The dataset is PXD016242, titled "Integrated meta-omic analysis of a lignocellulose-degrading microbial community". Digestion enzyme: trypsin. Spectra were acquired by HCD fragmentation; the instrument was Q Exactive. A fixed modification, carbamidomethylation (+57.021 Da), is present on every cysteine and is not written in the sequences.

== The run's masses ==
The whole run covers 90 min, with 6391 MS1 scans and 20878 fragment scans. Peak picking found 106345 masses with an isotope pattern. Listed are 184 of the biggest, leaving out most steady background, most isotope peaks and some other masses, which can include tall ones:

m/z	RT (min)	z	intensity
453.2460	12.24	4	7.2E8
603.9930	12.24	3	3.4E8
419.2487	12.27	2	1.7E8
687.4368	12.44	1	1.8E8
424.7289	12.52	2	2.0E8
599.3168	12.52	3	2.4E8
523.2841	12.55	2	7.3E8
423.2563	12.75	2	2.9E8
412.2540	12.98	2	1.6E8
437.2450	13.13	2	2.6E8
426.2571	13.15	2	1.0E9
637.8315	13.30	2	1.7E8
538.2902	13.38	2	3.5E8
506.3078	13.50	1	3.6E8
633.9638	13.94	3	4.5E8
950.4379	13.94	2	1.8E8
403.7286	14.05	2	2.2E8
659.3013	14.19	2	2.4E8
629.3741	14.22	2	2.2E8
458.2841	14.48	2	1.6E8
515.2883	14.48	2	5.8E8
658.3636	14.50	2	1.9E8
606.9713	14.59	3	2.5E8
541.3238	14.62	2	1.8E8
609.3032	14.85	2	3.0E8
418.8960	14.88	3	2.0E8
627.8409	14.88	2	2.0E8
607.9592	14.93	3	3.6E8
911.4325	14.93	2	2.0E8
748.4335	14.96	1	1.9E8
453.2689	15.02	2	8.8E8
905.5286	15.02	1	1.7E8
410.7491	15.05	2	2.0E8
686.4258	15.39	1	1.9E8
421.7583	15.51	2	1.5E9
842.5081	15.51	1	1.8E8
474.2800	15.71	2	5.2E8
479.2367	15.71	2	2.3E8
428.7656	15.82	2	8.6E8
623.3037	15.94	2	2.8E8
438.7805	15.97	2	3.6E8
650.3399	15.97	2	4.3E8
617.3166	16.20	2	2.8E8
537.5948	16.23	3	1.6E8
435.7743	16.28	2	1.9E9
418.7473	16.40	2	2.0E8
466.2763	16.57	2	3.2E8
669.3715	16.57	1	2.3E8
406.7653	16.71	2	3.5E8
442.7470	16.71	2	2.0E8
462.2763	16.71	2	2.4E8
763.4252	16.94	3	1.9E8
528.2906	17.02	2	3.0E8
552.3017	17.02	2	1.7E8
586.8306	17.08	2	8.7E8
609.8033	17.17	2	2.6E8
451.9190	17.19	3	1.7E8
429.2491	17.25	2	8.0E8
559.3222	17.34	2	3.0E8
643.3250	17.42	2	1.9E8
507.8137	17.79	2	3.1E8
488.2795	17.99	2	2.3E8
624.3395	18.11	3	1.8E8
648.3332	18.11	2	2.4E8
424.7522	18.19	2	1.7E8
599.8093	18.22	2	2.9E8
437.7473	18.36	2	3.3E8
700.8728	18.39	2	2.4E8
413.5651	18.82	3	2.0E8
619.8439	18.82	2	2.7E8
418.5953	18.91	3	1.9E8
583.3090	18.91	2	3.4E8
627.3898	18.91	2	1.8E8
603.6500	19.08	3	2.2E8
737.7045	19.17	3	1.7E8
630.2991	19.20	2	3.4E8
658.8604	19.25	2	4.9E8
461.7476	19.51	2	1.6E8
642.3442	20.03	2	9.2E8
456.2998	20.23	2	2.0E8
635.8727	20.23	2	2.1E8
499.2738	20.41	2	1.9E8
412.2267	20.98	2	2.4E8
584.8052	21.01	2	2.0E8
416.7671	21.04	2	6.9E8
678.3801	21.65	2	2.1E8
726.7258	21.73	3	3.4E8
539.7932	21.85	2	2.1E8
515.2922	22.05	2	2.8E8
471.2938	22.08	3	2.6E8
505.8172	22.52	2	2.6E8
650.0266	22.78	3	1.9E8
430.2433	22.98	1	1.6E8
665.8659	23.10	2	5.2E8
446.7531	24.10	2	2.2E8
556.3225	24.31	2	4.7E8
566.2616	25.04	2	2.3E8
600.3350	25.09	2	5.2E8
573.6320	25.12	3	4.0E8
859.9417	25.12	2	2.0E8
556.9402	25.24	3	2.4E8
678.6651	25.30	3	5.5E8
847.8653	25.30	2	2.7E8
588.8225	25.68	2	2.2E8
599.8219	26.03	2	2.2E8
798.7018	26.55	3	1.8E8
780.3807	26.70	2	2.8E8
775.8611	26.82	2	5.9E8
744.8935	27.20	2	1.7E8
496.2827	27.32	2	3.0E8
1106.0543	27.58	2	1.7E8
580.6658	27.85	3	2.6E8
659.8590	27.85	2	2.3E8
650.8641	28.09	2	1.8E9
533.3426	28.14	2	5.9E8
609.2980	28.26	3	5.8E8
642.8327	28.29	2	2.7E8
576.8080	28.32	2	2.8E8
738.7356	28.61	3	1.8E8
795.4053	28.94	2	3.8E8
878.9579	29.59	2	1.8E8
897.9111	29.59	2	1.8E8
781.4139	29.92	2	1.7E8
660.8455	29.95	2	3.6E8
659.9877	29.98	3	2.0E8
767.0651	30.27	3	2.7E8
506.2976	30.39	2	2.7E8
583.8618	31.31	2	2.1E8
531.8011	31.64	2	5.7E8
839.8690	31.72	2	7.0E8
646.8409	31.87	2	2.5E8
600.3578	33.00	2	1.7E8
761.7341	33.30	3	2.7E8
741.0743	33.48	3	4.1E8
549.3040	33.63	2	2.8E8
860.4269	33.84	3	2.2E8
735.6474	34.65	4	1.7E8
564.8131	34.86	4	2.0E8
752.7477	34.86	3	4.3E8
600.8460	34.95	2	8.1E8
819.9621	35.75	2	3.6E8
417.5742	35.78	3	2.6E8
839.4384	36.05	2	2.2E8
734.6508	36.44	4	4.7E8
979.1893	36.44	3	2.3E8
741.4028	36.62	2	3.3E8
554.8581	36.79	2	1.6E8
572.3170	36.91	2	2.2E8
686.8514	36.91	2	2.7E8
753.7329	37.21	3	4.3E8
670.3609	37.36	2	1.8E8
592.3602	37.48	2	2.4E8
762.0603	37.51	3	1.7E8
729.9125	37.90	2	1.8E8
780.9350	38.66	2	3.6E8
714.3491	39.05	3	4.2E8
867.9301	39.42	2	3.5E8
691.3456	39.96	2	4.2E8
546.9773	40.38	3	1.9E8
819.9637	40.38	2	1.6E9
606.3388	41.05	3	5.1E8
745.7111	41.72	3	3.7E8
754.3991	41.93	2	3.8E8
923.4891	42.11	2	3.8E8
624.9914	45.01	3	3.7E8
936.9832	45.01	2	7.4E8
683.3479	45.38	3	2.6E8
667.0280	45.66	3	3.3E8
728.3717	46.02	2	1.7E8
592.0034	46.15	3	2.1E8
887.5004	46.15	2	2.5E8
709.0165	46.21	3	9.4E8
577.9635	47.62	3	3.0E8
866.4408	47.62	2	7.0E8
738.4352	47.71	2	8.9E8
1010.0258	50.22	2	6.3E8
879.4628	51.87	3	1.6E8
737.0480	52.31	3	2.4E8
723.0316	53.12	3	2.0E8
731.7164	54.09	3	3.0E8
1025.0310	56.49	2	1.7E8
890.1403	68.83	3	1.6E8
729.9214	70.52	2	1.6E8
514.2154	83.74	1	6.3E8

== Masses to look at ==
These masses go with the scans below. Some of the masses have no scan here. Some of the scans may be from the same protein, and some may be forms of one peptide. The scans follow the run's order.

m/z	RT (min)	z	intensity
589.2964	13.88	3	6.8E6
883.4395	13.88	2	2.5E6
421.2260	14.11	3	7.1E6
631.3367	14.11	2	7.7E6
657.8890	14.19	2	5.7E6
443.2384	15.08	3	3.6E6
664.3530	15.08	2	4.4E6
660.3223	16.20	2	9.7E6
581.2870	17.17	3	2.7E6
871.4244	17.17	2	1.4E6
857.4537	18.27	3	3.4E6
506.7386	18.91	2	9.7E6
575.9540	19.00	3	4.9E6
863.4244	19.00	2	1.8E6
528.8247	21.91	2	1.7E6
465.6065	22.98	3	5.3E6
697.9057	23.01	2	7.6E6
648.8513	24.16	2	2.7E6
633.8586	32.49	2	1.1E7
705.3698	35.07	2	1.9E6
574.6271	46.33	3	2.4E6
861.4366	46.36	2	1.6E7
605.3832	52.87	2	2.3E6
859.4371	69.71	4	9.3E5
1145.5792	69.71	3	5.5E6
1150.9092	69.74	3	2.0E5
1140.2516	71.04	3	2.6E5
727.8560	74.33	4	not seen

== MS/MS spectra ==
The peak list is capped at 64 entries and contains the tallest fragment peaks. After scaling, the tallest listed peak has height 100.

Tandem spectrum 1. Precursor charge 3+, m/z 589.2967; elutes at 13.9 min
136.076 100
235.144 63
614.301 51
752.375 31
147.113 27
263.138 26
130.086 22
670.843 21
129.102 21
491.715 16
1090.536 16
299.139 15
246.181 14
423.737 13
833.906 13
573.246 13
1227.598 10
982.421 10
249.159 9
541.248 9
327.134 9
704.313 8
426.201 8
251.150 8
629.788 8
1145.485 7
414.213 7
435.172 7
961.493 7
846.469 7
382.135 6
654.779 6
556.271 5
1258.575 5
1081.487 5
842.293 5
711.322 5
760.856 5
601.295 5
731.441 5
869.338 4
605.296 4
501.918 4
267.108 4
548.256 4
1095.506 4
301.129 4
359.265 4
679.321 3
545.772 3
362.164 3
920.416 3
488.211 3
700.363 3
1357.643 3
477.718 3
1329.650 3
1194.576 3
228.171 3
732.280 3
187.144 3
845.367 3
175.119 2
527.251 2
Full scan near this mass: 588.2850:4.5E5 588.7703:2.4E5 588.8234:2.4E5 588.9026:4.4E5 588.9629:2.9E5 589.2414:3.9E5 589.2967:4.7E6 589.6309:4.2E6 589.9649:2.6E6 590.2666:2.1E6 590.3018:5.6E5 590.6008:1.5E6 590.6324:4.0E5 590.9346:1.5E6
Interpretation: VYYLHEDDRSEIVK (prob. 0.99)
From: FprA family A-type flavoprotein (HA285_05680, A0A7J4MWI1, Methanothermobacter thermautotrophicus)
Labelled peaks:
* 129.102 = y1-H2O
* 130.086 = y1-NH3
* 136.076 = Y immonium
* 147.113 = y1
* 228.171 = y2-H2O
* 235.144 = a2
* 246.181 = y2
* 251.150 = int. LH
* 263.138 = b2
* 267.108 = int. HE
* 299.139 = int. YY-CO
* 327.134 = int. YY
* 359.265 = y3
* 382.135 = int. HED
* 414.213 = int. YLH
* 423.737 = y7(2+)
* 426.201 = b3
* 488.211 = int. DRSE
* 501.918 = y12(3+)
* 545.772 = y9(2+)
* 556.271 = y13(3+)
* 605.296 = y10-H2O(2+)
* 614.301 = y10(2+)
* 670.843 = y11(2+)
* 704.313 = b11(2+)
* 731.441 = y6
* 752.375 = y12(2+)
* 760.856 = b12(2+)
* 833.906 = y13(2+)
* 846.469 = y7
* 920.416 = b7
* 961.493 = y8
* 1090.536 = y9
* 1227.598 = y10

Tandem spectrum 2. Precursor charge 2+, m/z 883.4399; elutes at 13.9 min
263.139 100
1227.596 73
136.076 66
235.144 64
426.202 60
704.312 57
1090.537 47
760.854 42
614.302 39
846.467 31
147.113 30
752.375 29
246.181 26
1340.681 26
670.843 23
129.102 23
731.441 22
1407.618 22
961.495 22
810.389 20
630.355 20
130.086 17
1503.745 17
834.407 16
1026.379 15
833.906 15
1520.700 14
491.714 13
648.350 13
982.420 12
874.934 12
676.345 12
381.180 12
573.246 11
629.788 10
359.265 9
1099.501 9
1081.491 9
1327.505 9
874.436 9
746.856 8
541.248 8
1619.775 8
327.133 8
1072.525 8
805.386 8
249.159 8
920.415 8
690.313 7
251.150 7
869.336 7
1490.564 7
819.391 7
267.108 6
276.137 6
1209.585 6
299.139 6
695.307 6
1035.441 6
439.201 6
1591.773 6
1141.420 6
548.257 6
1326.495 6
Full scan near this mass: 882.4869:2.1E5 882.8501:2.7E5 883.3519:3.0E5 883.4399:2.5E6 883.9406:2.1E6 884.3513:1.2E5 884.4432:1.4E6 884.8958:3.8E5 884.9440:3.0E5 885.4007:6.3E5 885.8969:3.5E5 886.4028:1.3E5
Same neutral mass as scan 1, at another charge and at about the same time. Shared peaks include scan 1's y7, y8, y9, y10, y10(2+), y11(2+), y12(2+) and y13(2+).
Interpretation: VYYLHEDDRSEIVK (prob. 0.99)
From: FprA family A-type flavoprotein (HA285_05680, A0A7J4MWI1, Methanothermobacter thermautotrophicus)
Labelled peaks:
* 129.102 = y1-H2O
* 130.086 = y1-NH3
* 136.076 = Y immonium
* 147.113 = y1
* 235.144 = a2
* 246.181 = y2
* 251.150 = int. LH
* 263.139 = b2
* 267.108 = int. HE
* 299.139 = int. YY-CO
* 327.133 = int. YY
* 359.265 = y3
* 426.202 = b3
* 614.302 = y10(2+)
* 648.350 = a5
* 670.843 = y11(2+)
* 676.345 = b5
* 695.307 = b11-H2O(2+)
* 704.312 = b11(2+)
* 731.441 = y6
* 752.375 = y12(2+)
* 760.854 = b12(2+)
* 805.386 = b6
* 810.389 = b13(2+)
* 833.906 = y13(2+)
* 834.407 = y13(2+) iso1
* 846.467 = y7
* 874.436 = parent-H2O(2+)
* 874.934 = parent-NH3(2+)
* 920.415 = b7
* 961.495 = y8
* 1035.441 = b8
* 1072.525 = y9-H2O
* 1090.537 = y9
* 1209.585 = y10-H2O
* 1227.596 = y10
* 1340.681 = y11
* 1407.618 = b11
* 1503.745 = y12
* 1520.700 = b12
* 1591.773 = a13
* 1619.775 = b13

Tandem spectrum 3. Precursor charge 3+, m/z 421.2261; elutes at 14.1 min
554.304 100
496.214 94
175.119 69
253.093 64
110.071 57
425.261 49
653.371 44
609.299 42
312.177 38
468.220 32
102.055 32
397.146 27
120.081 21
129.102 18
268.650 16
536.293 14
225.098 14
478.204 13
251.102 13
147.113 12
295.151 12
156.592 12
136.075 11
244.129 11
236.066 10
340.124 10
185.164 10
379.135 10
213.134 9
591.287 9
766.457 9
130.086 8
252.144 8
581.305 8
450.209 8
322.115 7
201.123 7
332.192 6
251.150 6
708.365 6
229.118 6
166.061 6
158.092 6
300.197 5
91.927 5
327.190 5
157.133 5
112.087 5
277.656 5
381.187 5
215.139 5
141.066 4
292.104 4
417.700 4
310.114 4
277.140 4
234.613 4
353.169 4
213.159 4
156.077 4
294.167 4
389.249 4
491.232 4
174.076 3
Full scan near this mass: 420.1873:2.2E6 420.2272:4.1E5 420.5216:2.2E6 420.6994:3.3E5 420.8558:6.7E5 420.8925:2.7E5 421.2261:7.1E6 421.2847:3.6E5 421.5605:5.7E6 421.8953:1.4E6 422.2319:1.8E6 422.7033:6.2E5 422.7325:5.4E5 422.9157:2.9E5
Interpretation: DHSGVLVELHR (prob. 0.99)
From: FprA family A-type flavoprotein (HA285_05680, A0A7J4MWI1, Methanothermobacter thermautotrophicus)
Labelled peaks:
* 102.055 = E immonium
* 110.071 = H immonium
* 112.087 = R-NH3 immonium
* 156.592 = y2(2+)
* 158.092 = y1-NH3
* 175.119 = y1
* 185.164 = int. VL-CO
* 201.123 = int. VE-CO
* 213.134 = y3(2+)
* 213.159 = int. VL
* 225.098 = a2
* 229.118 = int. VE
* 244.129 = int. SGV
* 251.150 = int. LH
* 253.093 = b2
* 268.650 = y4-H2O(2+)
* 277.656 = y4(2+)
* 294.167 = y2-H2O
* 295.151 = y2-NH3
* 312.177 = y2
* 322.115 = b3-H2O
* 327.190 = y5(2+)
* 340.124 = b3
* 379.135 = b4-H2O
* 381.187 = int. HSGV
* 397.146 = b4
* 425.261 = y3
* 468.220 = a5
* 478.204 = b5-H2O
* 496.214 = b5
* 536.293 = y4-H2O
* 554.304 = y4
* 581.305 = a6
* 591.287 = b6-H2O
* 609.299 = b6
* 653.371 = y5
* 708.365 = b7
* 766.457 = y6

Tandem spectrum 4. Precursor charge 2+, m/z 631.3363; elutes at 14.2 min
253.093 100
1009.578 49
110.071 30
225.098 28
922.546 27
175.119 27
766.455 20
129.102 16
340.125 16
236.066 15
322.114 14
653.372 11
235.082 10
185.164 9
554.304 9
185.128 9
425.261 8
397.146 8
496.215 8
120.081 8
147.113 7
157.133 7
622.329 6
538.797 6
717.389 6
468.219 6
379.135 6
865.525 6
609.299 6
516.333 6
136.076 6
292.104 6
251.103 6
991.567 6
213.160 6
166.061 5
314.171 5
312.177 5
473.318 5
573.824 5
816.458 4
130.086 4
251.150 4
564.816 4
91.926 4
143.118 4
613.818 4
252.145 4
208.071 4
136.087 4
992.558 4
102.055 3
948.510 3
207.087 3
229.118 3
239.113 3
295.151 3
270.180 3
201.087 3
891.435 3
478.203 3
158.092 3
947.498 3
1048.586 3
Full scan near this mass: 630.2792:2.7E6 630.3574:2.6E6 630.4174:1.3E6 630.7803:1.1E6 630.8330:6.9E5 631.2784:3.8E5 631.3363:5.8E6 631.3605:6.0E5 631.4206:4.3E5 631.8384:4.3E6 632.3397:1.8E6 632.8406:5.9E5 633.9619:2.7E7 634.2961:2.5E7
The same neutral mass as scan 3, at another charge and at about the same time. Shared peaks include scan 3's b5, b6, y1, y2, y3, y4, y5 and y6.
Interpretation: DHSGVLVELHR (prob. 0.99)
From: FprA family A-type flavoprotein (HA285_05680, A0A7J4MWI1, Methanothermobacter thermautotrophicus)
Labelled peaks:
* 102.055 = E immonium
* 110.071 = H immonium
* 158.092 = y1-NH3
* 175.119 = y1
* 185.164 = int. VL-CO
* 213.160 = int. VL
* 225.098 = a2
* 229.118 = int. VE
* 235.082 = b2-H2O
* 251.150 = int. LH
* 253.093 = b2
* 270.180 = int. GVL
* 295.151 = y2-NH3
* 312.177 = y2
* 322.114 = b3-H2O
* 340.125 = b3
* 379.135 = b4-H2O
* 397.146 = b4
* 425.261 = y3
* 468.219 = a5
* 478.203 = b5-H2O
* 496.215 = b5
* 554.304 = y4
* 564.816 = y10-H2O(2+)
* 573.824 = y10(2+)
* 609.299 = b6
* 622.329 = parent-H2O(2+)
* 653.372 = y5
* 766.455 = y6
* 865.525 = y7
* 922.546 = y8
* 991.567 = y9-H2O
* 992.558 = y9-NH3
* 1009.578 = y9

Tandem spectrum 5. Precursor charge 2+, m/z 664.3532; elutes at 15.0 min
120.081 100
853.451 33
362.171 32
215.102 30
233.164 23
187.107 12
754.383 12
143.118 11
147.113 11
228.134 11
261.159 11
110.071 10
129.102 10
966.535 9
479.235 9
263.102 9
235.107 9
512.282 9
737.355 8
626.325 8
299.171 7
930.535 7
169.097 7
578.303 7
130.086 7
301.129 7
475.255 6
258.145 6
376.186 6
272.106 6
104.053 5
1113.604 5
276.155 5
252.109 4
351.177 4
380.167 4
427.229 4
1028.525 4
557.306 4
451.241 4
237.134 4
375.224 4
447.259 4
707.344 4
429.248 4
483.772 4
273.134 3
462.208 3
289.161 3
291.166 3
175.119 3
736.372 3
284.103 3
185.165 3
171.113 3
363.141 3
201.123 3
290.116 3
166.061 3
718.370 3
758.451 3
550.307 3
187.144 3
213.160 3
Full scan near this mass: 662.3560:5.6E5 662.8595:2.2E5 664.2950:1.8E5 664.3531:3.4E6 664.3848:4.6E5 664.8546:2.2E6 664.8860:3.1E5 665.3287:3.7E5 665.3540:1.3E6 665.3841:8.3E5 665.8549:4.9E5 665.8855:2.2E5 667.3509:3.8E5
Interpretation: VDFIVQNHVEK (prob. 0.99)
From: FprA family A-type flavoprotein (HA285_05680, A0A7J4MWI1, Methanothermobacter thermautotrophicus)
Labelled peaks:
* 110.071 = H immonium
* 120.081 = F immonium
* 129.102 = y1-H2O
* 130.086 = y1-NH3
* 147.113 = y1
* 185.165 = int. IV-CO
* 187.107 = a2
* 213.160 = int. IV
* 215.102 = b2
* 228.134 = int. VQ
* 233.164 = int. FI-CO
* 235.107 = int. DF-CO
* 237.134 = int. HV
* 252.109 = int. NH
* 258.145 = y2-H2O
* 261.159 = int. FI
* 263.102 = int. DF
* 276.155 = y2
* 351.177 = int. NHV
* 362.171 = b3
* 375.224 = y3
* 376.186 = int. DFI
* 380.167 = int. QNH
* 427.229 = y7(2+)
* 447.259 = a4
* 475.255 = b4
* 479.235 = int. VQNH
* 483.772 = y8(2+)
* 512.282 = y4
* 557.306 = y9(2+)
* 626.325 = y5
* 736.372 = y6-H2O
* 737.355 = y6-NH3
* 754.383 = y6
* 853.451 = y7
* 966.535 = y8
* 1113.604 = y9

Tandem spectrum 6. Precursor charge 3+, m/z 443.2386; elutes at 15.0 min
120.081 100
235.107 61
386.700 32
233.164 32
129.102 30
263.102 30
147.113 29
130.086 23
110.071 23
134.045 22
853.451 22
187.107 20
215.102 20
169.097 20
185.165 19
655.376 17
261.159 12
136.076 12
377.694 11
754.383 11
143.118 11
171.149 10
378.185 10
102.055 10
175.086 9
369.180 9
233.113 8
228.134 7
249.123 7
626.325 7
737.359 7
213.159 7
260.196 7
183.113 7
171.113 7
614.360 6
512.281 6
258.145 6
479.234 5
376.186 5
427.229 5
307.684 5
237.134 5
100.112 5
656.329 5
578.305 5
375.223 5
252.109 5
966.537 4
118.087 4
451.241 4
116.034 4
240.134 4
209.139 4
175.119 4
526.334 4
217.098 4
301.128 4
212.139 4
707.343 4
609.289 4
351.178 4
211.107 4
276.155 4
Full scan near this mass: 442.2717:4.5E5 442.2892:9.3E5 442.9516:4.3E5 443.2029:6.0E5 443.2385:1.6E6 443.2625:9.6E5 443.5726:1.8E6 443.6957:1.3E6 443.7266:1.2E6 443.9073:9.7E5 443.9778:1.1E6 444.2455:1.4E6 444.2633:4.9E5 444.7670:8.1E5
The same neutral mass as scan 5, at another charge and at about the same time. Shared peaks include that scan's y2, y3, y4, y5, y6, y7, y7(2+) and y8.
Interpretation: VDFIVQNHVEK (prob. 0.99)
From: FprA family A-type flavoprotein (HA285_05680, A0A7J4MWI1, Methanothermobacter thermautotrophicus)
Labelled peaks:
* 102.055 = E immonium
* 110.071 = H immonium
* 120.081 = F immonium
* 129.102 = y1-H2O
* 130.086 = y1-NH3
* 147.113 = y1
* 187.107 = a2
* 215.102 = b2
* 258.145 = y2-H2O
* 276.155 = y2
* 351.178 = int. NHV
* 369.180 = y6-NH3(2+)
* 375.223 = y3
* 376.186 = int. DFI
* 377.694 = y6(2+)
* 427.229 = y7(2+)
* 479.234 = int. VQNH
* 512.281 = y4
* 626.325 = y5
* 737.359 = y6-NH3
* 754.383 = y6
* 853.451 = y7
* 966.537 = y8

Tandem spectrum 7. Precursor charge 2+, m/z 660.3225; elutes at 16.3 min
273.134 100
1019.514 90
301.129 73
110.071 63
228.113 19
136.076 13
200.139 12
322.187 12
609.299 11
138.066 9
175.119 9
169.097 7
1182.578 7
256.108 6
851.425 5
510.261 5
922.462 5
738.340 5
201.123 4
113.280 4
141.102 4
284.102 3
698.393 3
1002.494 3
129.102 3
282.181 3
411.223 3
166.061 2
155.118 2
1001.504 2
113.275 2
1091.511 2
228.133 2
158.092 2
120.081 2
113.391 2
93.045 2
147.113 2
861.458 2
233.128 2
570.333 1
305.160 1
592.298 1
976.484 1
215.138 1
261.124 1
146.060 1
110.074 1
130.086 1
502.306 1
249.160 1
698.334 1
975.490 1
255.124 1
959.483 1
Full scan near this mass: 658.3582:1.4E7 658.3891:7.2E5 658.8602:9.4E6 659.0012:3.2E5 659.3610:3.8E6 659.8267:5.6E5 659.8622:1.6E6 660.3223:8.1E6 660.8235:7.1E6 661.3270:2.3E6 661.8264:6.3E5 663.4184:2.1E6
Interpretation: HYPALEGTEFR (prob. 0.99)
From: FprA family A-type flavoprotein (HA285_05680, A0A7J4MWI1, Methanothermobacter thermautotrophicus)
Labelled peaks:
* 110.071 = H immonium
* 120.081 = F immonium
* 136.076 = Y immonium
* 141.102 = int. PA-CO
* 158.092 = y1-NH3
* 169.097 = int. PA
* 175.119 = y1
* 233.128 = int. YP-CO
* 261.124 = int. YP
* 273.134 = a2
* 282.181 = int. PAL
* 301.129 = b2
* 305.160 = y2-NH3
* 322.187 = y2
* 411.223 = int. PALE
* 510.261 = y9(2+)
* 609.299 = y5
* 738.340 = y6
* 851.425 = y7
* 922.462 = y8
* 1001.504 = y9-H2O
* 1002.494 = y9-NH3
* 1019.514 = y9
* 1182.578 = y10

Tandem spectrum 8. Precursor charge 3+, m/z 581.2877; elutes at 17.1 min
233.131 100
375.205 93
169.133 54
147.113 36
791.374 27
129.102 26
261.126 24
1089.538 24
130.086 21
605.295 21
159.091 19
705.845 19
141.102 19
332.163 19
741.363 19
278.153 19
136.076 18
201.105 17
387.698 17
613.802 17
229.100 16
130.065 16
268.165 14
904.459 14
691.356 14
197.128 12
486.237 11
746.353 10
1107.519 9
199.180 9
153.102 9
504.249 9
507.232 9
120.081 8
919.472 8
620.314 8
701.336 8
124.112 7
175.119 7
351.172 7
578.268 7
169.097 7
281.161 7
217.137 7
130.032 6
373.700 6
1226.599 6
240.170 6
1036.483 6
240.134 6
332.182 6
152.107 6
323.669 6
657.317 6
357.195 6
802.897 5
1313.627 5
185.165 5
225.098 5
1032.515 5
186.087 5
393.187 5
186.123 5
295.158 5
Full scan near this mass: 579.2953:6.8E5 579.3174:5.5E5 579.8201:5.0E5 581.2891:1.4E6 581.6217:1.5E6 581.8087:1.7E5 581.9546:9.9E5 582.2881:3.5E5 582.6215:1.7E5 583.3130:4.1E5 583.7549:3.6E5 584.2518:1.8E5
Interpretation: M(+15.99)IAPSHGQIWTEPMK (prob. 0.99)
From: FprA family A-type flavoprotein (HA285_05680, A0A7J4MWI1, Methanothermobacter thermautotrophicus)
Labelled peaks:
* 129.102 = y1-H2O
* 130.086 = y1-NH3
* 141.102 = int. AP-CO
* 147.113 = y1
* 159.091 = W immonium
* 169.097 = int. AP
* 186.087 = int. GQ
* 197.128 = b2-CH4SO
* 201.105 = int. PM-CO
* 225.098 = int. SH
* 229.100 = int. PM
* 233.131 = a2
* 261.126 = b2
* 268.165 = b3-CH4SO
* 278.153 = y2
* 332.163 = b3
* 357.195 = y3-H2O
* 375.205 = y3
* 393.187 = int. APSH
* 486.237 = y4-H2O
* 504.249 = y4
* 507.232 = int. PSHGQ
* 605.295 = y5
* 613.802 = y10(2+)
* 620.314 = int. PSHGQI
* 657.317 = y11(2+)
* 705.845 = y12(2+)
* 741.363 = y13(2+)
* 791.374 = y6
* 904.459 = y7
* 1032.515 = y8
* 1089.538 = y9
* 1226.599 = y10
* 1313.627 = y11

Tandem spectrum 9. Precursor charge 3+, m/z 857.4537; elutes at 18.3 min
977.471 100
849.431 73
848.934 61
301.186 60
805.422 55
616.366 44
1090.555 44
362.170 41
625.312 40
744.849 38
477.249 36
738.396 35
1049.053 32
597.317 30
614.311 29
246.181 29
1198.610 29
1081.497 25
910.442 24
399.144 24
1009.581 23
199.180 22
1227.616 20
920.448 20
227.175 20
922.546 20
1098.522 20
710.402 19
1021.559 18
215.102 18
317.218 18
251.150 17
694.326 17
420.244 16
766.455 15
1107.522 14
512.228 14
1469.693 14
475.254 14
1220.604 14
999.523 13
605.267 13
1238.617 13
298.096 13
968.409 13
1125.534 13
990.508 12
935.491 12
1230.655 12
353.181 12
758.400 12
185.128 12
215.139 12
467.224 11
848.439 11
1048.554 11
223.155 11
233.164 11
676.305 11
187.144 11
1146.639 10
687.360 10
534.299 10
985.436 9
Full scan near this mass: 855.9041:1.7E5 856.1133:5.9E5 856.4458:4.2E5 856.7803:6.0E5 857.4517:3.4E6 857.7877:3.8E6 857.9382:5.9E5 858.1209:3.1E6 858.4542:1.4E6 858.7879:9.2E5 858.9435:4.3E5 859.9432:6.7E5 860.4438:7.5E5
Compared with scan 5, this peptide measures about 1242.65 Da heavier. Recurring here: scan 5's b2, b3 and b4. Moved by the same mass, divided by the ion's charge: that scan's y7(2+) to 1048.554 (y18(2+) here).
Interpretation: VDFIVQNHVEKDHSGVLVELHR (prob. 0.90)
From: FprA family A-type flavoprotein (HA285_05680, A0A7J4MWI1, Methanothermobacter thermautotrophicus)
Labelled peaks:
* 215.102 = b2
* 362.170 = b3
* 475.254 = b4
* 477.249 = b8(2+)
* 766.455 = y6
* 922.546 = y8
* 990.508 = y17-NH3(2+)
* 1009.581 = y9
* 1048.554 = y18(2+)
* 1146.639 = y10
* 1198.610 = b21(2+)
* 1227.616 = y21-NH3(2+)
Likely also present: QALGDHAYEIPVSSVK, 2+, precursor 857.44. Ions: y2 246.181, y4 420.244, y6 616.366, b9 985.436, y9 1021.559, b10 1098.522

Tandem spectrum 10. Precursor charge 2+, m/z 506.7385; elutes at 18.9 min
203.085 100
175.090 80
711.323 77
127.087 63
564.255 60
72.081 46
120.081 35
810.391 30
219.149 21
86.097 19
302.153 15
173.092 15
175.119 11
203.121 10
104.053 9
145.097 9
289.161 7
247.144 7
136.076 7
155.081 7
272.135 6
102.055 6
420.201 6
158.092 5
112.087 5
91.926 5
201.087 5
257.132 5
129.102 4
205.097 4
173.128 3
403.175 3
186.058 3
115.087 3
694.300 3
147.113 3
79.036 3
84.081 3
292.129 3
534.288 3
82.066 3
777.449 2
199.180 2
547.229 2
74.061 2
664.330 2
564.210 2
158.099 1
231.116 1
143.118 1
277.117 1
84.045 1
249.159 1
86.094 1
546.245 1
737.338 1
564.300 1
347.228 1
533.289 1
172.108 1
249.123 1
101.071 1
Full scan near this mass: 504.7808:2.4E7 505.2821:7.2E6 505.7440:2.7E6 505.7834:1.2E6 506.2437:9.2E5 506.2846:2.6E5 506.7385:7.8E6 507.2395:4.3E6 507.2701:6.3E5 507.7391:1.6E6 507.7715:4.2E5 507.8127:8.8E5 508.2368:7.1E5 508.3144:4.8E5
Interpretation: AMVFGSMGGR (prob. 0.99)
From: FprA family A-type flavoprotein (HA285_05680, A0A7J4MWI1, Methanothermobacter thermautotrophicus)
Labelled peaks:
* 72.081 = V immonium
* 104.053 = M immonium
* 112.087 = R-NH3 immonium
* 120.081 = F immonium
* 158.092 = y1-NH3
* 175.090 = a2
* 175.119 = y1
* 203.085 = b2
* 203.121 = int. MV-CO
* 205.097 = int. FG
* 219.149 = int. VF-CO
* 231.116 = int. MV
* 247.144 = int. VF
* 272.135 = y3-NH3
* 289.161 = y3
* 292.129 = int. FGS
* 302.153 = b3
* 403.175 = y4-NH3
* 420.201 = y4
* 546.245 = y6-H2O
* 547.229 = y6-NH3
* 564.255 = y6
* 694.300 = y7-NH3
* 711.323 = y7
* 810.391 = y8

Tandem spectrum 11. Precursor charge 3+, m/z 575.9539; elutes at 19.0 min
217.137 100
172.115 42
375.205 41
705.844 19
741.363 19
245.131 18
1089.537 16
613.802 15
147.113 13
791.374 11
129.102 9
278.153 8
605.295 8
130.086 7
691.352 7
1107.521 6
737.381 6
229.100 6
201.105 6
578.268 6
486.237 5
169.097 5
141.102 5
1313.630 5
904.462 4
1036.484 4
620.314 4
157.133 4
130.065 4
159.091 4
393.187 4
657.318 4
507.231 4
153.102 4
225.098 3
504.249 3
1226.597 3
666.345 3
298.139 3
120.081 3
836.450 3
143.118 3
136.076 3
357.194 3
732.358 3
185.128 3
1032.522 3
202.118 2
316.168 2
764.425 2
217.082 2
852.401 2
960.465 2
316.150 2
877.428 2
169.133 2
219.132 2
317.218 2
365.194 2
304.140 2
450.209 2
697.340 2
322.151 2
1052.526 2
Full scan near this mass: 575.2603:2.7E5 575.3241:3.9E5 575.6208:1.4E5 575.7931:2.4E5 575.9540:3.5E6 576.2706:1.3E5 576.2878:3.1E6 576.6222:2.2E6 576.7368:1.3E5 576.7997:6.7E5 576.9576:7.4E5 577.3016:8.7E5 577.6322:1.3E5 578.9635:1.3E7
Relative to scan 8, this peptide measures about 16.00 Da lighter. The peaks in common include that scan's y8, y9, y10, y10(2+), y11, y11(2+), y12(2+) and y13(2+). Shifted by that mass: that scan's b2 to 245.131, b3 to 316.168.
Interpretation: MIAPSHGQIWTEPMK (prob. 0.99)
From: FprA family A-type flavoprotein (HA285_05680, A0A7J4MWI1, Methanothermobacter thermautotrophicus)
Labelled peaks:
* 129.102 = y1-H2O
* 130.086 = y1-NH3
* 141.102 = int. AP-CO
* 147.113 = y1
* 157.133 = int. IA-CO
* 159.091 = W immonium
* 169.097 = int. AP
* 185.128 = int. IA
* 201.105 = int. PM-CO
* 217.137 = a2
* 225.098 = int. SH
* 229.100 = int. PM
* 245.131 = b2
* 278.153 = y2
* 304.140 = int. PSH-H2O
* 316.168 = b3
* 322.151 = int. PSH
* 357.194 = y3-H2O
* 375.205 = y3
* 393.187 = int. APSH
* 486.237 = y4-H2O
* 504.249 = y4
* 507.231 = int. PSHGQ
* 605.295 = y5
* 613.802 = y10(2+)
* 620.314 = int. PSHGQI
* 657.318 = y11(2+)
* 705.844 = y12(2+)
* 732.358 = y13-H2O(2+)
* 741.363 = y13(2+)
* 791.374 = y6
* 904.462 = y7
* 1032.522 = y8
* 1089.537 = y9
* 1226.597 = y10
* 1313.630 = y11

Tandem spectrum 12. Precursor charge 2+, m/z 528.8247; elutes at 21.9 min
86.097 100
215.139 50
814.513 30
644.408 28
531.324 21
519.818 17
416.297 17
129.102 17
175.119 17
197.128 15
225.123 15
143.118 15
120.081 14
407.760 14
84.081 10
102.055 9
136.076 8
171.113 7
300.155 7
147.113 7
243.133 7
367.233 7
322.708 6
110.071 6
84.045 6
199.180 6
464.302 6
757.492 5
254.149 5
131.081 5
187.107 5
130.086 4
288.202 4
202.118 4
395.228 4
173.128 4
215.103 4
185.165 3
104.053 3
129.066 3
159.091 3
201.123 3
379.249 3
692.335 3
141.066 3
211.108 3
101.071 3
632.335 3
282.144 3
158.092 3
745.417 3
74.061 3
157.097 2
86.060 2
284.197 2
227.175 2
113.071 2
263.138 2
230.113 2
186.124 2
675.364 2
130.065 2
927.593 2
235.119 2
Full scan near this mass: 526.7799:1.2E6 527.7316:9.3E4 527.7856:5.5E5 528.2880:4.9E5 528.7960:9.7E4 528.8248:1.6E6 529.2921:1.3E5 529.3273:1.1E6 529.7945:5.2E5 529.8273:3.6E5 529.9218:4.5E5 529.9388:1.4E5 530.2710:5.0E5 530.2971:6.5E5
Interpretation: ELGLLDKIR (prob. 0.99)
From: FprA family A-type flavoprotein (HA285_05680, A0A7J4MWI1, Methanothermobacter thermautotrophicus)
Labelled peaks:
* 84.045 = E-H2O immonium
* 84.081 = K-NH3 immonium
* 86.097 = L/I immonium
* 102.055 = a1
* 143.118 = int. LG-CO
* 158.092 = y1-NH3
* 171.113 = int. LG
* 175.119 = y1
* 199.180 = int. LL-CO
* 215.139 = a2
* 225.123 = b2-H2O
* 227.175 = int. LL
* 243.133 = b2
* 282.144 = b3-H2O
* 284.197 = int. LGL
* 288.202 = y2
* 300.155 = b3
* 322.708 = y5(2+)
* 379.249 = y6(2+)
* 395.228 = b4-H2O
* 407.760 = y7(2+)
* 416.297 = y3
* 464.302 = y8(2+)
* 519.818 = parent-H2O(2+)
* 531.324 = y4
* 644.408 = y5
* 757.492 = y6
* 814.513 = y7
* 927.593 = y8

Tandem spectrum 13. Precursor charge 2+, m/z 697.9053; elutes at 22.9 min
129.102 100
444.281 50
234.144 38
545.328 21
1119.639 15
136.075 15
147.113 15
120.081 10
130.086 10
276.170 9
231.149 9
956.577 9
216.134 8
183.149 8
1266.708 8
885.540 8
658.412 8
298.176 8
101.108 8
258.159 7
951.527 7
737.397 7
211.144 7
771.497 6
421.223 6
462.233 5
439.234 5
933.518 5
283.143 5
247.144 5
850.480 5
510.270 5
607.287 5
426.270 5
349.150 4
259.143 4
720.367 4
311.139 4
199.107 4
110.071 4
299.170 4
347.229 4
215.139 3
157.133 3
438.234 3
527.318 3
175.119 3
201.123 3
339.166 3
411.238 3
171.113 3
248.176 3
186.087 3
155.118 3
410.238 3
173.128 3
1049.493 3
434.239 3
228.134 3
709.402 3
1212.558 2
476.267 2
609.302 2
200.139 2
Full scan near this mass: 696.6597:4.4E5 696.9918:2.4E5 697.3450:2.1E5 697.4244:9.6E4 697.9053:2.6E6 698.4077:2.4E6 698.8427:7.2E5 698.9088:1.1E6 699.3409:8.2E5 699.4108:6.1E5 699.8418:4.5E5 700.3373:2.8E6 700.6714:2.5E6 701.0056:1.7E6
Interpretation: KFYANLITPLSK (prob. 0.99)
From: FprA family A-type flavoprotein (HA285_05680, A0A7J4MWI1, Methanothermobacter thermautotrophicus)
Labelled peaks:
* 101.108 = a1
* 120.081 = F immonium
* 129.102 = y1-H2O
* 130.086 = y1-NH3
* 136.075 = Y immonium
* 147.113 = y1
* 171.113 = int. TP-CO
* 173.128 = int. LS-CO
* 183.149 = int. PL-CO
* 186.087 = int. AN
* 199.107 = int. TP
* 200.139 = int. NL-CO
* 201.123 = int. LS
* 211.144 = int. PL
* 215.139 = int. IT
* 216.134 = y2-H2O
* 228.134 = int. NL
* 234.144 = y2
* 248.176 = a2
* 258.159 = b2-H2O
* 259.143 = b2-NH3
* 276.170 = b2
* 283.143 = int. FY-CO
* 298.176 = int. PLS
* 299.170 = int. ANL
* 311.139 = int. FY
* 347.229 = y3
* 349.150 = int. YAN
* 411.238 = a3
* 421.223 = b3-H2O
* 426.270 = y4-H2O
* 439.234 = b3
* 444.281 = y4
* 462.233 = int. YANL
* 476.267 = b8(2+)
* 510.270 = b4
* 527.318 = y5-H2O
* 545.328 = y5
* 607.287 = b5-NH3
* 658.412 = y6
* 709.402 = a6
* 720.367 = b6-NH3
* 737.397 = b6
* 771.497 = y7
* 850.480 = b7
* 885.540 = y8
* 933.518 = b8-H2O
* 951.527 = b8
* 956.577 = y9
* 1119.639 = y10
* 1266.708 = y11

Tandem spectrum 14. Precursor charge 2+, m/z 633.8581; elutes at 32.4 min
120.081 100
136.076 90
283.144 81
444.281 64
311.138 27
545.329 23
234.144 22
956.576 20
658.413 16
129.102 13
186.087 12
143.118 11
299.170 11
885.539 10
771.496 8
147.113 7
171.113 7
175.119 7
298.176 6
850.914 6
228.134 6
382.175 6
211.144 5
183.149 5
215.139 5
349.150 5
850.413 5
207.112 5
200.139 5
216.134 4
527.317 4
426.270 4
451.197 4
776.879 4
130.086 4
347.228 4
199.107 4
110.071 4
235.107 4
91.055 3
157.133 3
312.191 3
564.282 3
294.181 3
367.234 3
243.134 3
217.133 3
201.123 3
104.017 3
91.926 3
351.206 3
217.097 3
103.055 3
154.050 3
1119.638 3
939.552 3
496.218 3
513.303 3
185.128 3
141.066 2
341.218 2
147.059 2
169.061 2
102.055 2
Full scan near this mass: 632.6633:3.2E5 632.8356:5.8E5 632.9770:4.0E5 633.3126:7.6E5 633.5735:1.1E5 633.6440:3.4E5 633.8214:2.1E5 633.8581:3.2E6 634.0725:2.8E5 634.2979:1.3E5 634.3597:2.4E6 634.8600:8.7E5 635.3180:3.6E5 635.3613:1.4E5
Compared with scan 13, the neutral mass is about 128.09 Da lighter. The peaks in common include that scan's y3, y4, y5, y6, y7, y8, y9 and y10. Moved by the same mass: that scan's b3 to 311.138 (b2 here), b4 to 382.175 (b3 here).
Interpretation: FYANLITPLSK (prob. 0.99)
From: FprA family A-type flavoprotein (HA285_05680, A0A7J4MWI1, Methanothermobacter thermautotrophicus)
Labelled peaks:
* 120.081 = F immonium
* 129.102 = y1-H2O
* 130.086 = y1-NH3
* 136.076 = Y immonium
* 147.113 = y1
* 171.113 = int. TP-CO
* 183.149 = int. PL-CO
* 186.087 = int. AN
* 199.107 = int. TP
* 200.139 = int. NL-CO
* 201.123 = int. LS
* 207.112 = int. YA-CO
* 211.144 = int. PL
* 215.139 = int. IT
* 216.134 = y2-H2O
* 228.134 = int. NL
* 234.144 = y2
* 235.107 = int. YA
* 283.144 = a2
* 294.181 = int. ITP-H2O
* 298.176 = int. PLS
* 299.170 = int. ANL
* 311.138 = b2
* 312.191 = int. ITP
* 341.218 = int. NLI
* 347.228 = y3
* 349.150 = int. YAN
* 382.175 = b3
* 426.270 = y4-H2O
* 444.281 = y4
* 496.218 = b4
* 527.317 = y5-H2O
* 545.329 = y5
* 658.413 = y6
* 771.496 = y7
* 885.539 = y8
* 939.552 = y9-NH3
* 956.576 = y9
* 1119.638 = y10

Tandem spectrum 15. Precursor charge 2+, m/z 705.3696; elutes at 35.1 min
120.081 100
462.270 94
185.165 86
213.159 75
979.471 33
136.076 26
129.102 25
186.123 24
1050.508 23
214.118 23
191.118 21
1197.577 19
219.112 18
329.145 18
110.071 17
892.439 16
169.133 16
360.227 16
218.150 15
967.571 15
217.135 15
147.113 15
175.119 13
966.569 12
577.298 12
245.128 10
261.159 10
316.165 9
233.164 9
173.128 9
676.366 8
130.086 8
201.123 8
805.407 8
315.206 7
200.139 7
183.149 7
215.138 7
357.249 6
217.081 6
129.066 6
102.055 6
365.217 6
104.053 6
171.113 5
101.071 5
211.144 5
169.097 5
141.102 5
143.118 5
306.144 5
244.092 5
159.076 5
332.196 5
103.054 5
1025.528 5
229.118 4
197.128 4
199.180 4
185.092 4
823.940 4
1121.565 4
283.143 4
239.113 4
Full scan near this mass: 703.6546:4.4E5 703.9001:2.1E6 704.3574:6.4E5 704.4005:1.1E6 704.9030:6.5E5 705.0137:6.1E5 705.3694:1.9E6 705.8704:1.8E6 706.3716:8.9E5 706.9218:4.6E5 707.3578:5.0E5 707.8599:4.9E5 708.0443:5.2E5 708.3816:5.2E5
Interpretation: VLFASSEVDPFAK (prob. 0.99)
From: Glycogen synthase (glgA, A3DC42, Acetivibrio thermocellus)
Labelled peaks:
* 102.055 = E immonium
* 120.081 = F immonium
* 129.102 = y1-H2O
* 130.086 = y1-NH3
* 147.113 = y1
* 159.076 = int. AS
* 185.165 = a2
* 191.118 = int. FA-CO
* 200.139 = y2-H2O
* 201.123 = y2-NH3
* 213.159 = b2
* 217.081 = int. SE
* 218.150 = y2
* 219.112 = int. FA
* 229.118 = int. EV
* 233.164 = int. LF-CO
* 245.128 = int. PF
* 261.159 = int. LF
* 306.144 = int. FAS
* 316.165 = int. PFA
* 332.196 = int. LFA
* 360.227 = b3
* 365.217 = y3
* 462.270 = y4
* 577.298 = y5
* 676.366 = y6
* 805.407 = y7
* 892.439 = y8
* 979.471 = y9
* 1050.508 = y10
* 1197.577 = y11

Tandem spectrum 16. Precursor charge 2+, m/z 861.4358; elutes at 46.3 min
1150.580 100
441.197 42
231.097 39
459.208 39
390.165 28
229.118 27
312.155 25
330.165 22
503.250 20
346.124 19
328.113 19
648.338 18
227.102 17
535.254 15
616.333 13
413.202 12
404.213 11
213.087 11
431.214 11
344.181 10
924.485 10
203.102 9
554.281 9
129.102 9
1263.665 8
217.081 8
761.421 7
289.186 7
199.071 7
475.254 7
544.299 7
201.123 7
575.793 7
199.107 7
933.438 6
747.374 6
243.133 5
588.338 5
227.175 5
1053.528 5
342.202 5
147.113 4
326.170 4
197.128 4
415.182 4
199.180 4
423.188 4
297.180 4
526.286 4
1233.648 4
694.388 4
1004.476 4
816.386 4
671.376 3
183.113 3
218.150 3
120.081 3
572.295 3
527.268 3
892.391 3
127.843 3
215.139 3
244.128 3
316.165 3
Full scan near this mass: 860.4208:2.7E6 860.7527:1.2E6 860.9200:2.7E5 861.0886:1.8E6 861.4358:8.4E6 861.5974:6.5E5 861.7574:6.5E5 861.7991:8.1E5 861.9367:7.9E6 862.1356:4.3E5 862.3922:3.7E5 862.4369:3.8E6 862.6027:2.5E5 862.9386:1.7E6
Interpretation: LDTEIPEYILMDAAK (prob. 0.99)
From: FprA family A-type flavoprotein (HA285_05680, A0A7J4MWI1, Methanothermobacter thermautotrophicus)
Labelled peaks:
* 129.102 = y1-H2O
* 147.113 = y1
* 199.071 = int. DT-H2O
* 199.107 = int. PE-CO
* 199.180 = int. IL-CO
* 201.123 = a2
* 203.102 = int. TE-CO
* 213.087 = int. TE-H2O
* 215.139 = int. EI-CO
* 217.081 = int. DT
* 218.150 = y2
* 227.102 = int. PE
* 227.175 = int. IL
* 229.118 = b2
* 231.097 = int. TE
* 243.133 = int. EI
* 289.186 = y3
* 312.155 = b3-H2O
* 326.170 = int. TEI-H2O
* 328.113 = int. DTE-H2O
* 330.165 = b3
* 344.181 = int. TEI
* 346.124 = int. DTE
* 390.165 = int. PEY
* 404.213 = y4
* 431.214 = a4
* 441.197 = b4-H2O
* 459.208 = b4
* 503.250 = int. IPEY
* 527.268 = y9(2+)
* 535.254 = y5
* 544.299 = a5
* 554.281 = b5-H2O
* 572.295 = b5
* 575.793 = y10(2+)
* 616.333 = int. PEYIL
* 648.338 = y6
* 747.374 = y13(2+)
* 761.421 = y7
* 924.485 = y8
* 1053.528 = y9
* 1150.580 = y10
* 1263.665 = y11

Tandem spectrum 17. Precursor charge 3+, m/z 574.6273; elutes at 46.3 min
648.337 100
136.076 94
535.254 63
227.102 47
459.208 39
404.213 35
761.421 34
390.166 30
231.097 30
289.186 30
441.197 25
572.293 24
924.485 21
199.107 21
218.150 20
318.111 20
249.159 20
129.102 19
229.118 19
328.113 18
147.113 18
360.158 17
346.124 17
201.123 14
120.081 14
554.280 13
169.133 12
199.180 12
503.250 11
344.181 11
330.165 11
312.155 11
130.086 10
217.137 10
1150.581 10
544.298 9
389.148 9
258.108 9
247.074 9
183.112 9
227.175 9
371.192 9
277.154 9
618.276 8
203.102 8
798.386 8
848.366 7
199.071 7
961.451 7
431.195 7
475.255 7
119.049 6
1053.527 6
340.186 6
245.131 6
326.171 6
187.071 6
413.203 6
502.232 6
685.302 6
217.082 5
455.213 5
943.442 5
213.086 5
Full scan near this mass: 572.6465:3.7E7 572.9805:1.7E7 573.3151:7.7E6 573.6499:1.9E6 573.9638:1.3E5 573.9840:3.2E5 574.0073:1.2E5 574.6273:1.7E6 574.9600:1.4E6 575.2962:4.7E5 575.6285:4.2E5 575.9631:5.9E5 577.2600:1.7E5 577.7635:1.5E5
The same neutral mass as scan 16, in a different charge state and at about the same time. Shared peaks include that scan's y3, y4, y5, y6, y7, y8, y9 and y10.
Interpretation: LDTEIPEYILMDAAK (prob. 0.99)
From: FprA family A-type flavoprotein (HA285_05680, A0A7J4MWI1, Methanothermobacter thermautotrophicus)
Labelled peaks:
* 129.102 = y1-H2O
* 130.086 = y1-NH3
* 136.076 = Y immonium
* 147.113 = y1
* 187.071 = int. DA
* 199.071 = int. DT-H2O
* 199.107 = int. PE-CO
* 199.180 = int. IL-CO
* 201.123 = a2
* 203.102 = int. TE-CO
* 213.086 = int. TE-H2O
* 217.082 = int. DT
* 217.137 = int. LM-CO
* 218.150 = y2
* 227.102 = int. PE
* 227.175 = int. IL
* 229.118 = b2
* 231.097 = int. TE
* 245.131 = int. LM
* 247.074 = int. MD
* 249.159 = int. YI-CO
* 258.108 = int. DAA
* 277.154 = int. YI
* 289.186 = y3
* 312.155 = b3-H2O
* 318.111 = int. MDA
* 326.171 = int. TEI-H2O
* 328.113 = int. DTE-H2O
* 330.165 = b3
* 340.186 = int. EIP
* 344.181 = int. TEI
* 346.124 = int. DTE
* 360.158 = int. LMD
* 389.148 = int. MDAA
* 390.166 = int. PEY
* 404.213 = y4
* 431.195 = int. LMDA
* 441.197 = b4-H2O
* 459.208 = b4
* 503.250 = int. IPEY
* 535.254 = y5
* 544.298 = a5
* 554.280 = b5-H2O
* 572.293 = b5
* 648.337 = y6
* 761.421 = y7
* 798.386 = b7
* 924.485 = y8
* 943.442 = b8-H2O
* 961.451 = b8
* 1053.527 = y9
* 1150.581 = y10

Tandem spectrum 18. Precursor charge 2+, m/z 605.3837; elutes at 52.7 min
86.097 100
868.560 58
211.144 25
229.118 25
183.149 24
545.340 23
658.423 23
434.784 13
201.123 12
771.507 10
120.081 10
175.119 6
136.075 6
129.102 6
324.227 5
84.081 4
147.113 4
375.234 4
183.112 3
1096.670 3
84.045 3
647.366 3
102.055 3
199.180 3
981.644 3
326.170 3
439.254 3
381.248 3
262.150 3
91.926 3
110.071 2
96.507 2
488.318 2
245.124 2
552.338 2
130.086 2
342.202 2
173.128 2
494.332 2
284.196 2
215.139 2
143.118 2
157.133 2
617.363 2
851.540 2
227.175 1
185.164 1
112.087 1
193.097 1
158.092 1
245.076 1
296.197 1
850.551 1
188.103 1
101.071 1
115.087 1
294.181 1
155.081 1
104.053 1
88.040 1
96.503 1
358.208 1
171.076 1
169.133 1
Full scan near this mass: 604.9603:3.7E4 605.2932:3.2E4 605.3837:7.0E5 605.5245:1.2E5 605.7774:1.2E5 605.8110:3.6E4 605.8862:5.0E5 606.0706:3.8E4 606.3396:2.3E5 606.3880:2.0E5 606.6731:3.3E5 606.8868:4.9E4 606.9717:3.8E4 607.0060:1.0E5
Interpretation: IDIPLIGIISR (prob. 0.99)
From: Glycogen synthase (glgA, A3DC42, Acetivibrio thermocellus)
Labelled peaks:
* 86.097 = L/I immonium
* 88.040 = D immonium
* 112.087 = R-NH3 immonium
* 158.092 = y1-NH3
* 175.119 = y1
* 183.149 = int. IP-CO
* 199.180 = int. LI-CO
* 201.123 = a2
* 211.144 = int. IP
* 227.175 = int. LI
* 229.118 = b2
* 245.124 = y2-NH3
* 262.150 = y2
* 284.196 = int. LIG
* 324.227 = int. IPL
* 326.170 = int. DIP
* 342.202 = b3
* 358.208 = y3-NH3
* 375.234 = y3
* 381.248 = int. PLIG
* 434.784 = y8(2+)
* 439.254 = b4
* 488.318 = y4
* 494.332 = int. PLIGI
* 545.340 = y5
* 552.338 = b5
* 658.423 = y6
* 771.507 = y7
* 850.551 = y8-H2O
* 851.540 = y8-NH3
* 868.560 = y8
* 981.644 = y9
* 1096.670 = y10

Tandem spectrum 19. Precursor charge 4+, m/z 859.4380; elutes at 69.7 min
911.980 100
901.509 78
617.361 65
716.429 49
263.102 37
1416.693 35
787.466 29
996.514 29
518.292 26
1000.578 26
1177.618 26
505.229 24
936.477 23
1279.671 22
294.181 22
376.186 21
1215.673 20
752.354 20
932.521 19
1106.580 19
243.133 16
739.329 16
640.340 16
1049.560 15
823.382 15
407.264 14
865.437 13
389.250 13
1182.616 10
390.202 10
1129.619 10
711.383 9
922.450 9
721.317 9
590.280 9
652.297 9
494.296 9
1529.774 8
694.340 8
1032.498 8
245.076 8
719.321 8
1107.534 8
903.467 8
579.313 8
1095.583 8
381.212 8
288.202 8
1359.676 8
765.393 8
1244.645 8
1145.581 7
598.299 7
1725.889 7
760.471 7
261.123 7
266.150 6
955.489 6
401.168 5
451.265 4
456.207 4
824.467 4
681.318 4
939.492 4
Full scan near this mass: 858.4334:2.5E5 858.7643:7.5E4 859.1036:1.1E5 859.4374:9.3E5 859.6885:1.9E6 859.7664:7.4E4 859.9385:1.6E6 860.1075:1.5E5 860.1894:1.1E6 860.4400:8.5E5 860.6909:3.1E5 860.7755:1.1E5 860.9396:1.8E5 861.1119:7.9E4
Interpretation: DILDSHAIALGAPTIYDEPYPSVGDLLM(+15.99)YLR (prob. 0.99)
From: a variant or close relative of FprA family A-type flavoprotein (HA285_05680, A0A7J4MWI1, Methanothermobacter thermautotrophicus)
Labelled peaks:
* 288.202 = y2
* 451.265 = y3
* 456.207 = int. PSVGD
* 590.280 = int. PTIYD
* 598.299 = y4
* 640.340 = y11(2+)
* 681.318 = b6
* 711.383 = y5
* 719.321 = int. PTIYDE
* 752.354 = b7
* 760.471 = y6-CH4SO
* 824.467 = y6
* 865.437 = b8
* 932.521 = y8-CH4SO
* 936.477 = b9
* 939.492 = y7
* 996.514 = y8
* 1049.560 = b10
* 1095.583 = y9
* 1106.580 = b11
* 1145.581 = parent(3+)
* 1177.618 = b12
* 1182.616 = y10
* 1215.673 = y11-CH4SO
* 1279.671 = y11

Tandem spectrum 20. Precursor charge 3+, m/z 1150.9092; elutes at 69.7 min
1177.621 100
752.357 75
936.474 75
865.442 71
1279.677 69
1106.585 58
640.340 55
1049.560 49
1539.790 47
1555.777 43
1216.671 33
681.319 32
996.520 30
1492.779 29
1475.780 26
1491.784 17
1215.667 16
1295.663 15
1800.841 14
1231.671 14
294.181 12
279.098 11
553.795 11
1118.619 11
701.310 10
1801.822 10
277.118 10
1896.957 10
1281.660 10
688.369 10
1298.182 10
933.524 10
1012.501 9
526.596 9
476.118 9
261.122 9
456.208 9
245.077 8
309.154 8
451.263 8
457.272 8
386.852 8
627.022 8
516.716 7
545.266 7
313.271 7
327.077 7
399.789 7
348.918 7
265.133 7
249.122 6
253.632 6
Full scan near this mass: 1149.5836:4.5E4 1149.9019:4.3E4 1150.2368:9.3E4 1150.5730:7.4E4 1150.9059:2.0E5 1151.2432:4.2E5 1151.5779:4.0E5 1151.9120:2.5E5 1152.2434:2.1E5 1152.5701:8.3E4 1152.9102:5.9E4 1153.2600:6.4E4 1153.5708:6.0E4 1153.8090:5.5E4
Interpretation: DILDSHAIALGAPTIYDEPYPSVGDLLM(+31.99)YLR (prob. 0.35); other (prob. 0.65)
From: a variant or close relative of FprA family A-type flavoprotein (HA285_05680, A0A7J4MWI1, Methanothermobacter thermautotrophicus), if the peptide is right
Labelled peaks:
* 245.077 = int. DE
* 261.122 = int. PY
* 279.098 = int. YD
* 451.263 = y3
* 456.208 = int. PSVGD
* 553.795 = b11(2+)
* 681.319 = b6
* 688.369 = b14(2+)
* 752.357 = b7
* 865.442 = b8
* 936.474 = b9
* 1012.501 = y8
* 1049.560 = b10
* 1106.585 = b11
* 1177.621 = b12
* 1295.663 = y11
* 1555.777 = y13

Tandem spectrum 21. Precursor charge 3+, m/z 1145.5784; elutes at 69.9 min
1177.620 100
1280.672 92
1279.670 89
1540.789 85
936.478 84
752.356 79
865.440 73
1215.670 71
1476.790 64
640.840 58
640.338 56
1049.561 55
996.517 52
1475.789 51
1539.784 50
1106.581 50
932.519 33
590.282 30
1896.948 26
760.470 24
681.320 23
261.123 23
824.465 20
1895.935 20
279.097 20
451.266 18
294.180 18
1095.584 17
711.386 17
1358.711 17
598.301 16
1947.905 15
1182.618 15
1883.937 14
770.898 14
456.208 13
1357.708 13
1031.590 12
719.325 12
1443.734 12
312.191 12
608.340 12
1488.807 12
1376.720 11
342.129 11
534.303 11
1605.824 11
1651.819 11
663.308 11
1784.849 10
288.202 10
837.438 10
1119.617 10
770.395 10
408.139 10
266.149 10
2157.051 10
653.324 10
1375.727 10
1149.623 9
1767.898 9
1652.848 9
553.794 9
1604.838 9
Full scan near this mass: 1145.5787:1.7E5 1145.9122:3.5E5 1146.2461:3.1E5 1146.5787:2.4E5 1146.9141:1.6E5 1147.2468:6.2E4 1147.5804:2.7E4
The same neutral mass as scan 19, in a different charge state and at about the same time. Recurring here: scan 19's y4, y5, y6, y8, y9, y10, y11 and y11(2+).
Interpretation: DILDSHAIALGAPTIYDEPYPSVGDLLM(+15.99)YLR (prob. 0.99)
From: a variant or close relative of FprA family A-type flavoprotein (HA285_05680, A0A7J4MWI1, Methanothermobacter thermautotrophicus)
Labelled peaks:
* 261.123 = int. PY
* 279.097 = int. YD
* 288.202 = y2
* 294.180 = int. PTI-H2O
* 312.191 = int. PTI
* 342.129 = int. DEP
* 408.139 = int. YDE
* 451.266 = y3
* 456.208 = int. PSVGD
* 534.303 = y4-CH4SO
* 553.794 = b11(2+)
* 590.282 = int. PTIYD
* 598.301 = y4
* 608.340 = y11-CH4SO(2+)
* 640.338 = y11(2+)
* 640.840 = y11(2+) iso1
* 653.324 = a6
* 663.308 = b6-H2O
* 681.320 = b6
* 711.386 = y5
* 719.325 = int. PTIYDE
* 752.356 = b7
* 760.470 = y6-CH4SO
* 770.395 = y13(2+)
* 770.898 = y13(2+) iso1
* 824.465 = y6
* 865.440 = b8
* 932.519 = y8-CH4SO
* 936.478 = b9
* 996.517 = y8
* 1031.590 = y9-CH4SO
* 1049.561 = b10
* 1095.584 = y9
* 1106.581 = b11
* 1149.623 = a12
* 1177.620 = b12
* 1182.618 = y10
* 1215.670 = y11-CH4SO
* 1279.670 = y11
* 1280.672 = y11 iso1
* 1357.708 = b14-H2O
* 1358.711 = b14-H2O iso1
* 1375.727 = b14
* 1376.720 = b14 iso1
* 1475.789 = y13-CH4SO
* 1476.790 = y13-CH4SO iso1
* 1488.807 = b15
* 1539.784 = y13
* 1540.789 = y13 iso1
* 1604.838 = y14-CH4SO
* 1895.935 = b18
* 1896.948 = b18 iso1

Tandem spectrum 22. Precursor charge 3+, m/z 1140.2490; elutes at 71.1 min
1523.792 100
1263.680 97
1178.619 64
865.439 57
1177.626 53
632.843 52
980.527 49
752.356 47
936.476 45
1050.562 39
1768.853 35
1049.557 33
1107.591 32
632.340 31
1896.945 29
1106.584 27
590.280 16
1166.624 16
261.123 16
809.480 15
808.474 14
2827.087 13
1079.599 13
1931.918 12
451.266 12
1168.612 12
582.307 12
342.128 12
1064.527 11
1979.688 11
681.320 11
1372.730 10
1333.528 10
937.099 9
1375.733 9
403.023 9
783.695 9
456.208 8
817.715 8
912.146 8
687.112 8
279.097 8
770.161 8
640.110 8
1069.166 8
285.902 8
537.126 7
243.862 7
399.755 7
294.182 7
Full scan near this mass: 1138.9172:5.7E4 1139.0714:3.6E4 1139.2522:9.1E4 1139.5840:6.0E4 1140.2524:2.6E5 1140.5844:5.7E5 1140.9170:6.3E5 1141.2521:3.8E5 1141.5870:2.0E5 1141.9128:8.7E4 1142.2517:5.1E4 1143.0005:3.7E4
Compared with scan 21, the neutral mass is about 15.99 Da lighter. The peaks in common include that scan's b7, b8, b9, b10, b11, b12, b14 and y3. Shifted by that mass: scan 21's y4 to 582.307, y6 to 808.474, y8 to 980.527, y9 to 1079.599, y10 to 1166.624.
Interpretation: DILDSHAIALGAPTIYDEPYPSVGDLLMYLR (prob. 0.99)
From: a variant or close relative of FprA family A-type flavoprotein (HA285_05680, A0A7J4MWI1, Methanothermobacter thermautotrophicus)
Labelled peaks:
* 261.123 = int. PY
* 279.097 = int. YD
* 342.128 = int. DEP
* 451.266 = y3
* 456.208 = int. PSVGD
* 582.307 = y4
* 590.280 = int. PTIYD
* 632.340 = y11(2+)
* 681.320 = b6
* 752.356 = b7
* 808.474 = y6
* 865.439 = b8
* 936.476 = b9
* 980.527 = y8
* 1049.557 = b10
* 1050.562 = b10 iso1
* 1064.527 = y18-NH3(2+)
* 1079.599 = y9
* 1106.584 = b11
* 1107.591 = b11 iso1
* 1166.624 = y10
* 1177.626 = b12
* 1178.619 = b12 iso1
* 1263.680 = y11
* 1375.733 = b14
* 1523.792 = y13

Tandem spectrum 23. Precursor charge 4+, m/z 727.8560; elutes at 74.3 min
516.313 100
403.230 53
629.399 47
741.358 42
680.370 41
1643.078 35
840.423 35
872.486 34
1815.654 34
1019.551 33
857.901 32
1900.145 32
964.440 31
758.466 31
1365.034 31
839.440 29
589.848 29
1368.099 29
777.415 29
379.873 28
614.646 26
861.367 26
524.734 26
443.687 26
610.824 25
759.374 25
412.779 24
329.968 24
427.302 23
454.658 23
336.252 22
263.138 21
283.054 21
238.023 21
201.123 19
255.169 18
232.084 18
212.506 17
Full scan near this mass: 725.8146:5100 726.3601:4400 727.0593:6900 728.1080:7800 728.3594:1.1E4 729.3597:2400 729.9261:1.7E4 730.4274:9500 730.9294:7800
Interpretation: no confident match

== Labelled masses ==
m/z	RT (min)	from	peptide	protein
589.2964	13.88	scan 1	VYYLHEDDRSEIVK	FprA family A-type flavoprotein (A0A7J4MWI1)
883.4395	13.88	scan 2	VYYLHEDDRSEIVK	FprA family A-type flavoprotein (A0A7J4MWI1)
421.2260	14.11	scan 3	DHSGVLVELHR	FprA family A-type flavoprotein (A0A7J4MWI1)
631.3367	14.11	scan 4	DHSGVLVELHR	FprA family A-type flavoprotein (A0A7J4MWI1)
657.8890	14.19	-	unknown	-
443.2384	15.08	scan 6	VDFIVQNHVEK	FprA family A-type flavoprotein (A0A7J4MWI1)
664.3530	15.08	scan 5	VDFIVQNHVEK	FprA family A-type flavoprotein (A0A7J4MWI1)
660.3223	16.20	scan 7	HYPALEGTEFR	FprA family A-type flavoprotein (A0A7J4MWI1)
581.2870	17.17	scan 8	M(+15.99)IAPSHGQIWTEPMK	FprA family A-type flavoprotein (A0A7J4MWI1)
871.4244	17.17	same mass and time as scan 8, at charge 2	M(+15.99)IAPSHGQIWTEPMK	FprA family A-type flavoprotein (A0A7J4MWI1)
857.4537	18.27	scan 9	VDFIVQNHVEKDHSGVLVELHR	FprA family A-type flavoprotein (A0A7J4MWI1)
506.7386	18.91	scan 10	AMVFGSMGGR	FprA family A-type flavoprotein (A0A7J4MWI1)
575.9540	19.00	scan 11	MIAPSHGQIWTEPMK	FprA family A-type flavoprotein (A0A7J4MWI1)
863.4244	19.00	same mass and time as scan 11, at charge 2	MIAPSHGQIWTEPMK	FprA family A-type flavoprotein (A0A7J4MWI1)
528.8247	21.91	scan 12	ELGLLDKIR	FprA family A-type flavoprotein (A0A7J4MWI1)
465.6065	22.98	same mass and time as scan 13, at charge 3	KFYANLITPLSK	FprA family A-type flavoprotein (A0A7J4MWI1)
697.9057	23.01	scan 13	KFYANLITPLSK	FprA family A-type flavoprotein (A0A7J4MWI1)
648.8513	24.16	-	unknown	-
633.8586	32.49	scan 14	FYANLITPLSK	FprA family A-type flavoprotein (A0A7J4MWI1)
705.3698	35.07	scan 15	VLFASSEVDPFAK	glgA
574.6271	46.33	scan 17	LDTEIPEYILMDAAK	FprA family A-type flavoprotein (A0A7J4MWI1)
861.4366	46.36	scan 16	LDTEIPEYILMDAAK	FprA family A-type flavoprotein (A0A7J4MWI1)
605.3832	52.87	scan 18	IDIPLIGIISR	glgA
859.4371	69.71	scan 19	DILDSHAIALGAPTIYDEPYPSVGDLLM(+15.99)YLR	a variant or close relative of FprA family A-type flavoprotein (A0A7J4MWI1)
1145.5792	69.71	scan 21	DILDSHAIALGAPTIYDEPYPSVGDLLM(+15.99)YLR	a variant or close relative of FprA family A-type flavoprotein (A0A7J4MWI1)
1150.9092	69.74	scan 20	DILDSHAIALGAPTIYDEPYPSVGDLLM(+31.99)YLR (only a guess)	a variant or close relative of FprA family A-type flavoprotein (A0A7J4MWI1), if the peptide is right
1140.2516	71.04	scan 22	DILDSHAIALGAPTIYDEPYPSVGDLLMYLR	a variant or close relative of FprA family A-type flavoprotein (A0A7J4MWI1)
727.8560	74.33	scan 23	unknown	-

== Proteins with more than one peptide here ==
- Scans 1, 2, 3, 4, 5, 6, 7, 8, 9, 10, 11, 12, 13, 14, 16, 17, 19, 21 and 22: 12 peptides of FprA family A-type flavoprotein (HA285_05680, A0A7J4MWI1, Methanothermobacter thermautotrophicus) or of its close relatives. Scan 20 may belong here too.
- Scans 15 and 18: 2 peptides of Glycogen synthase (glgA, A3DC42, Acetivibrio thermocellus). These scans cover residues 6-18 and 294-304 of its 480 residues.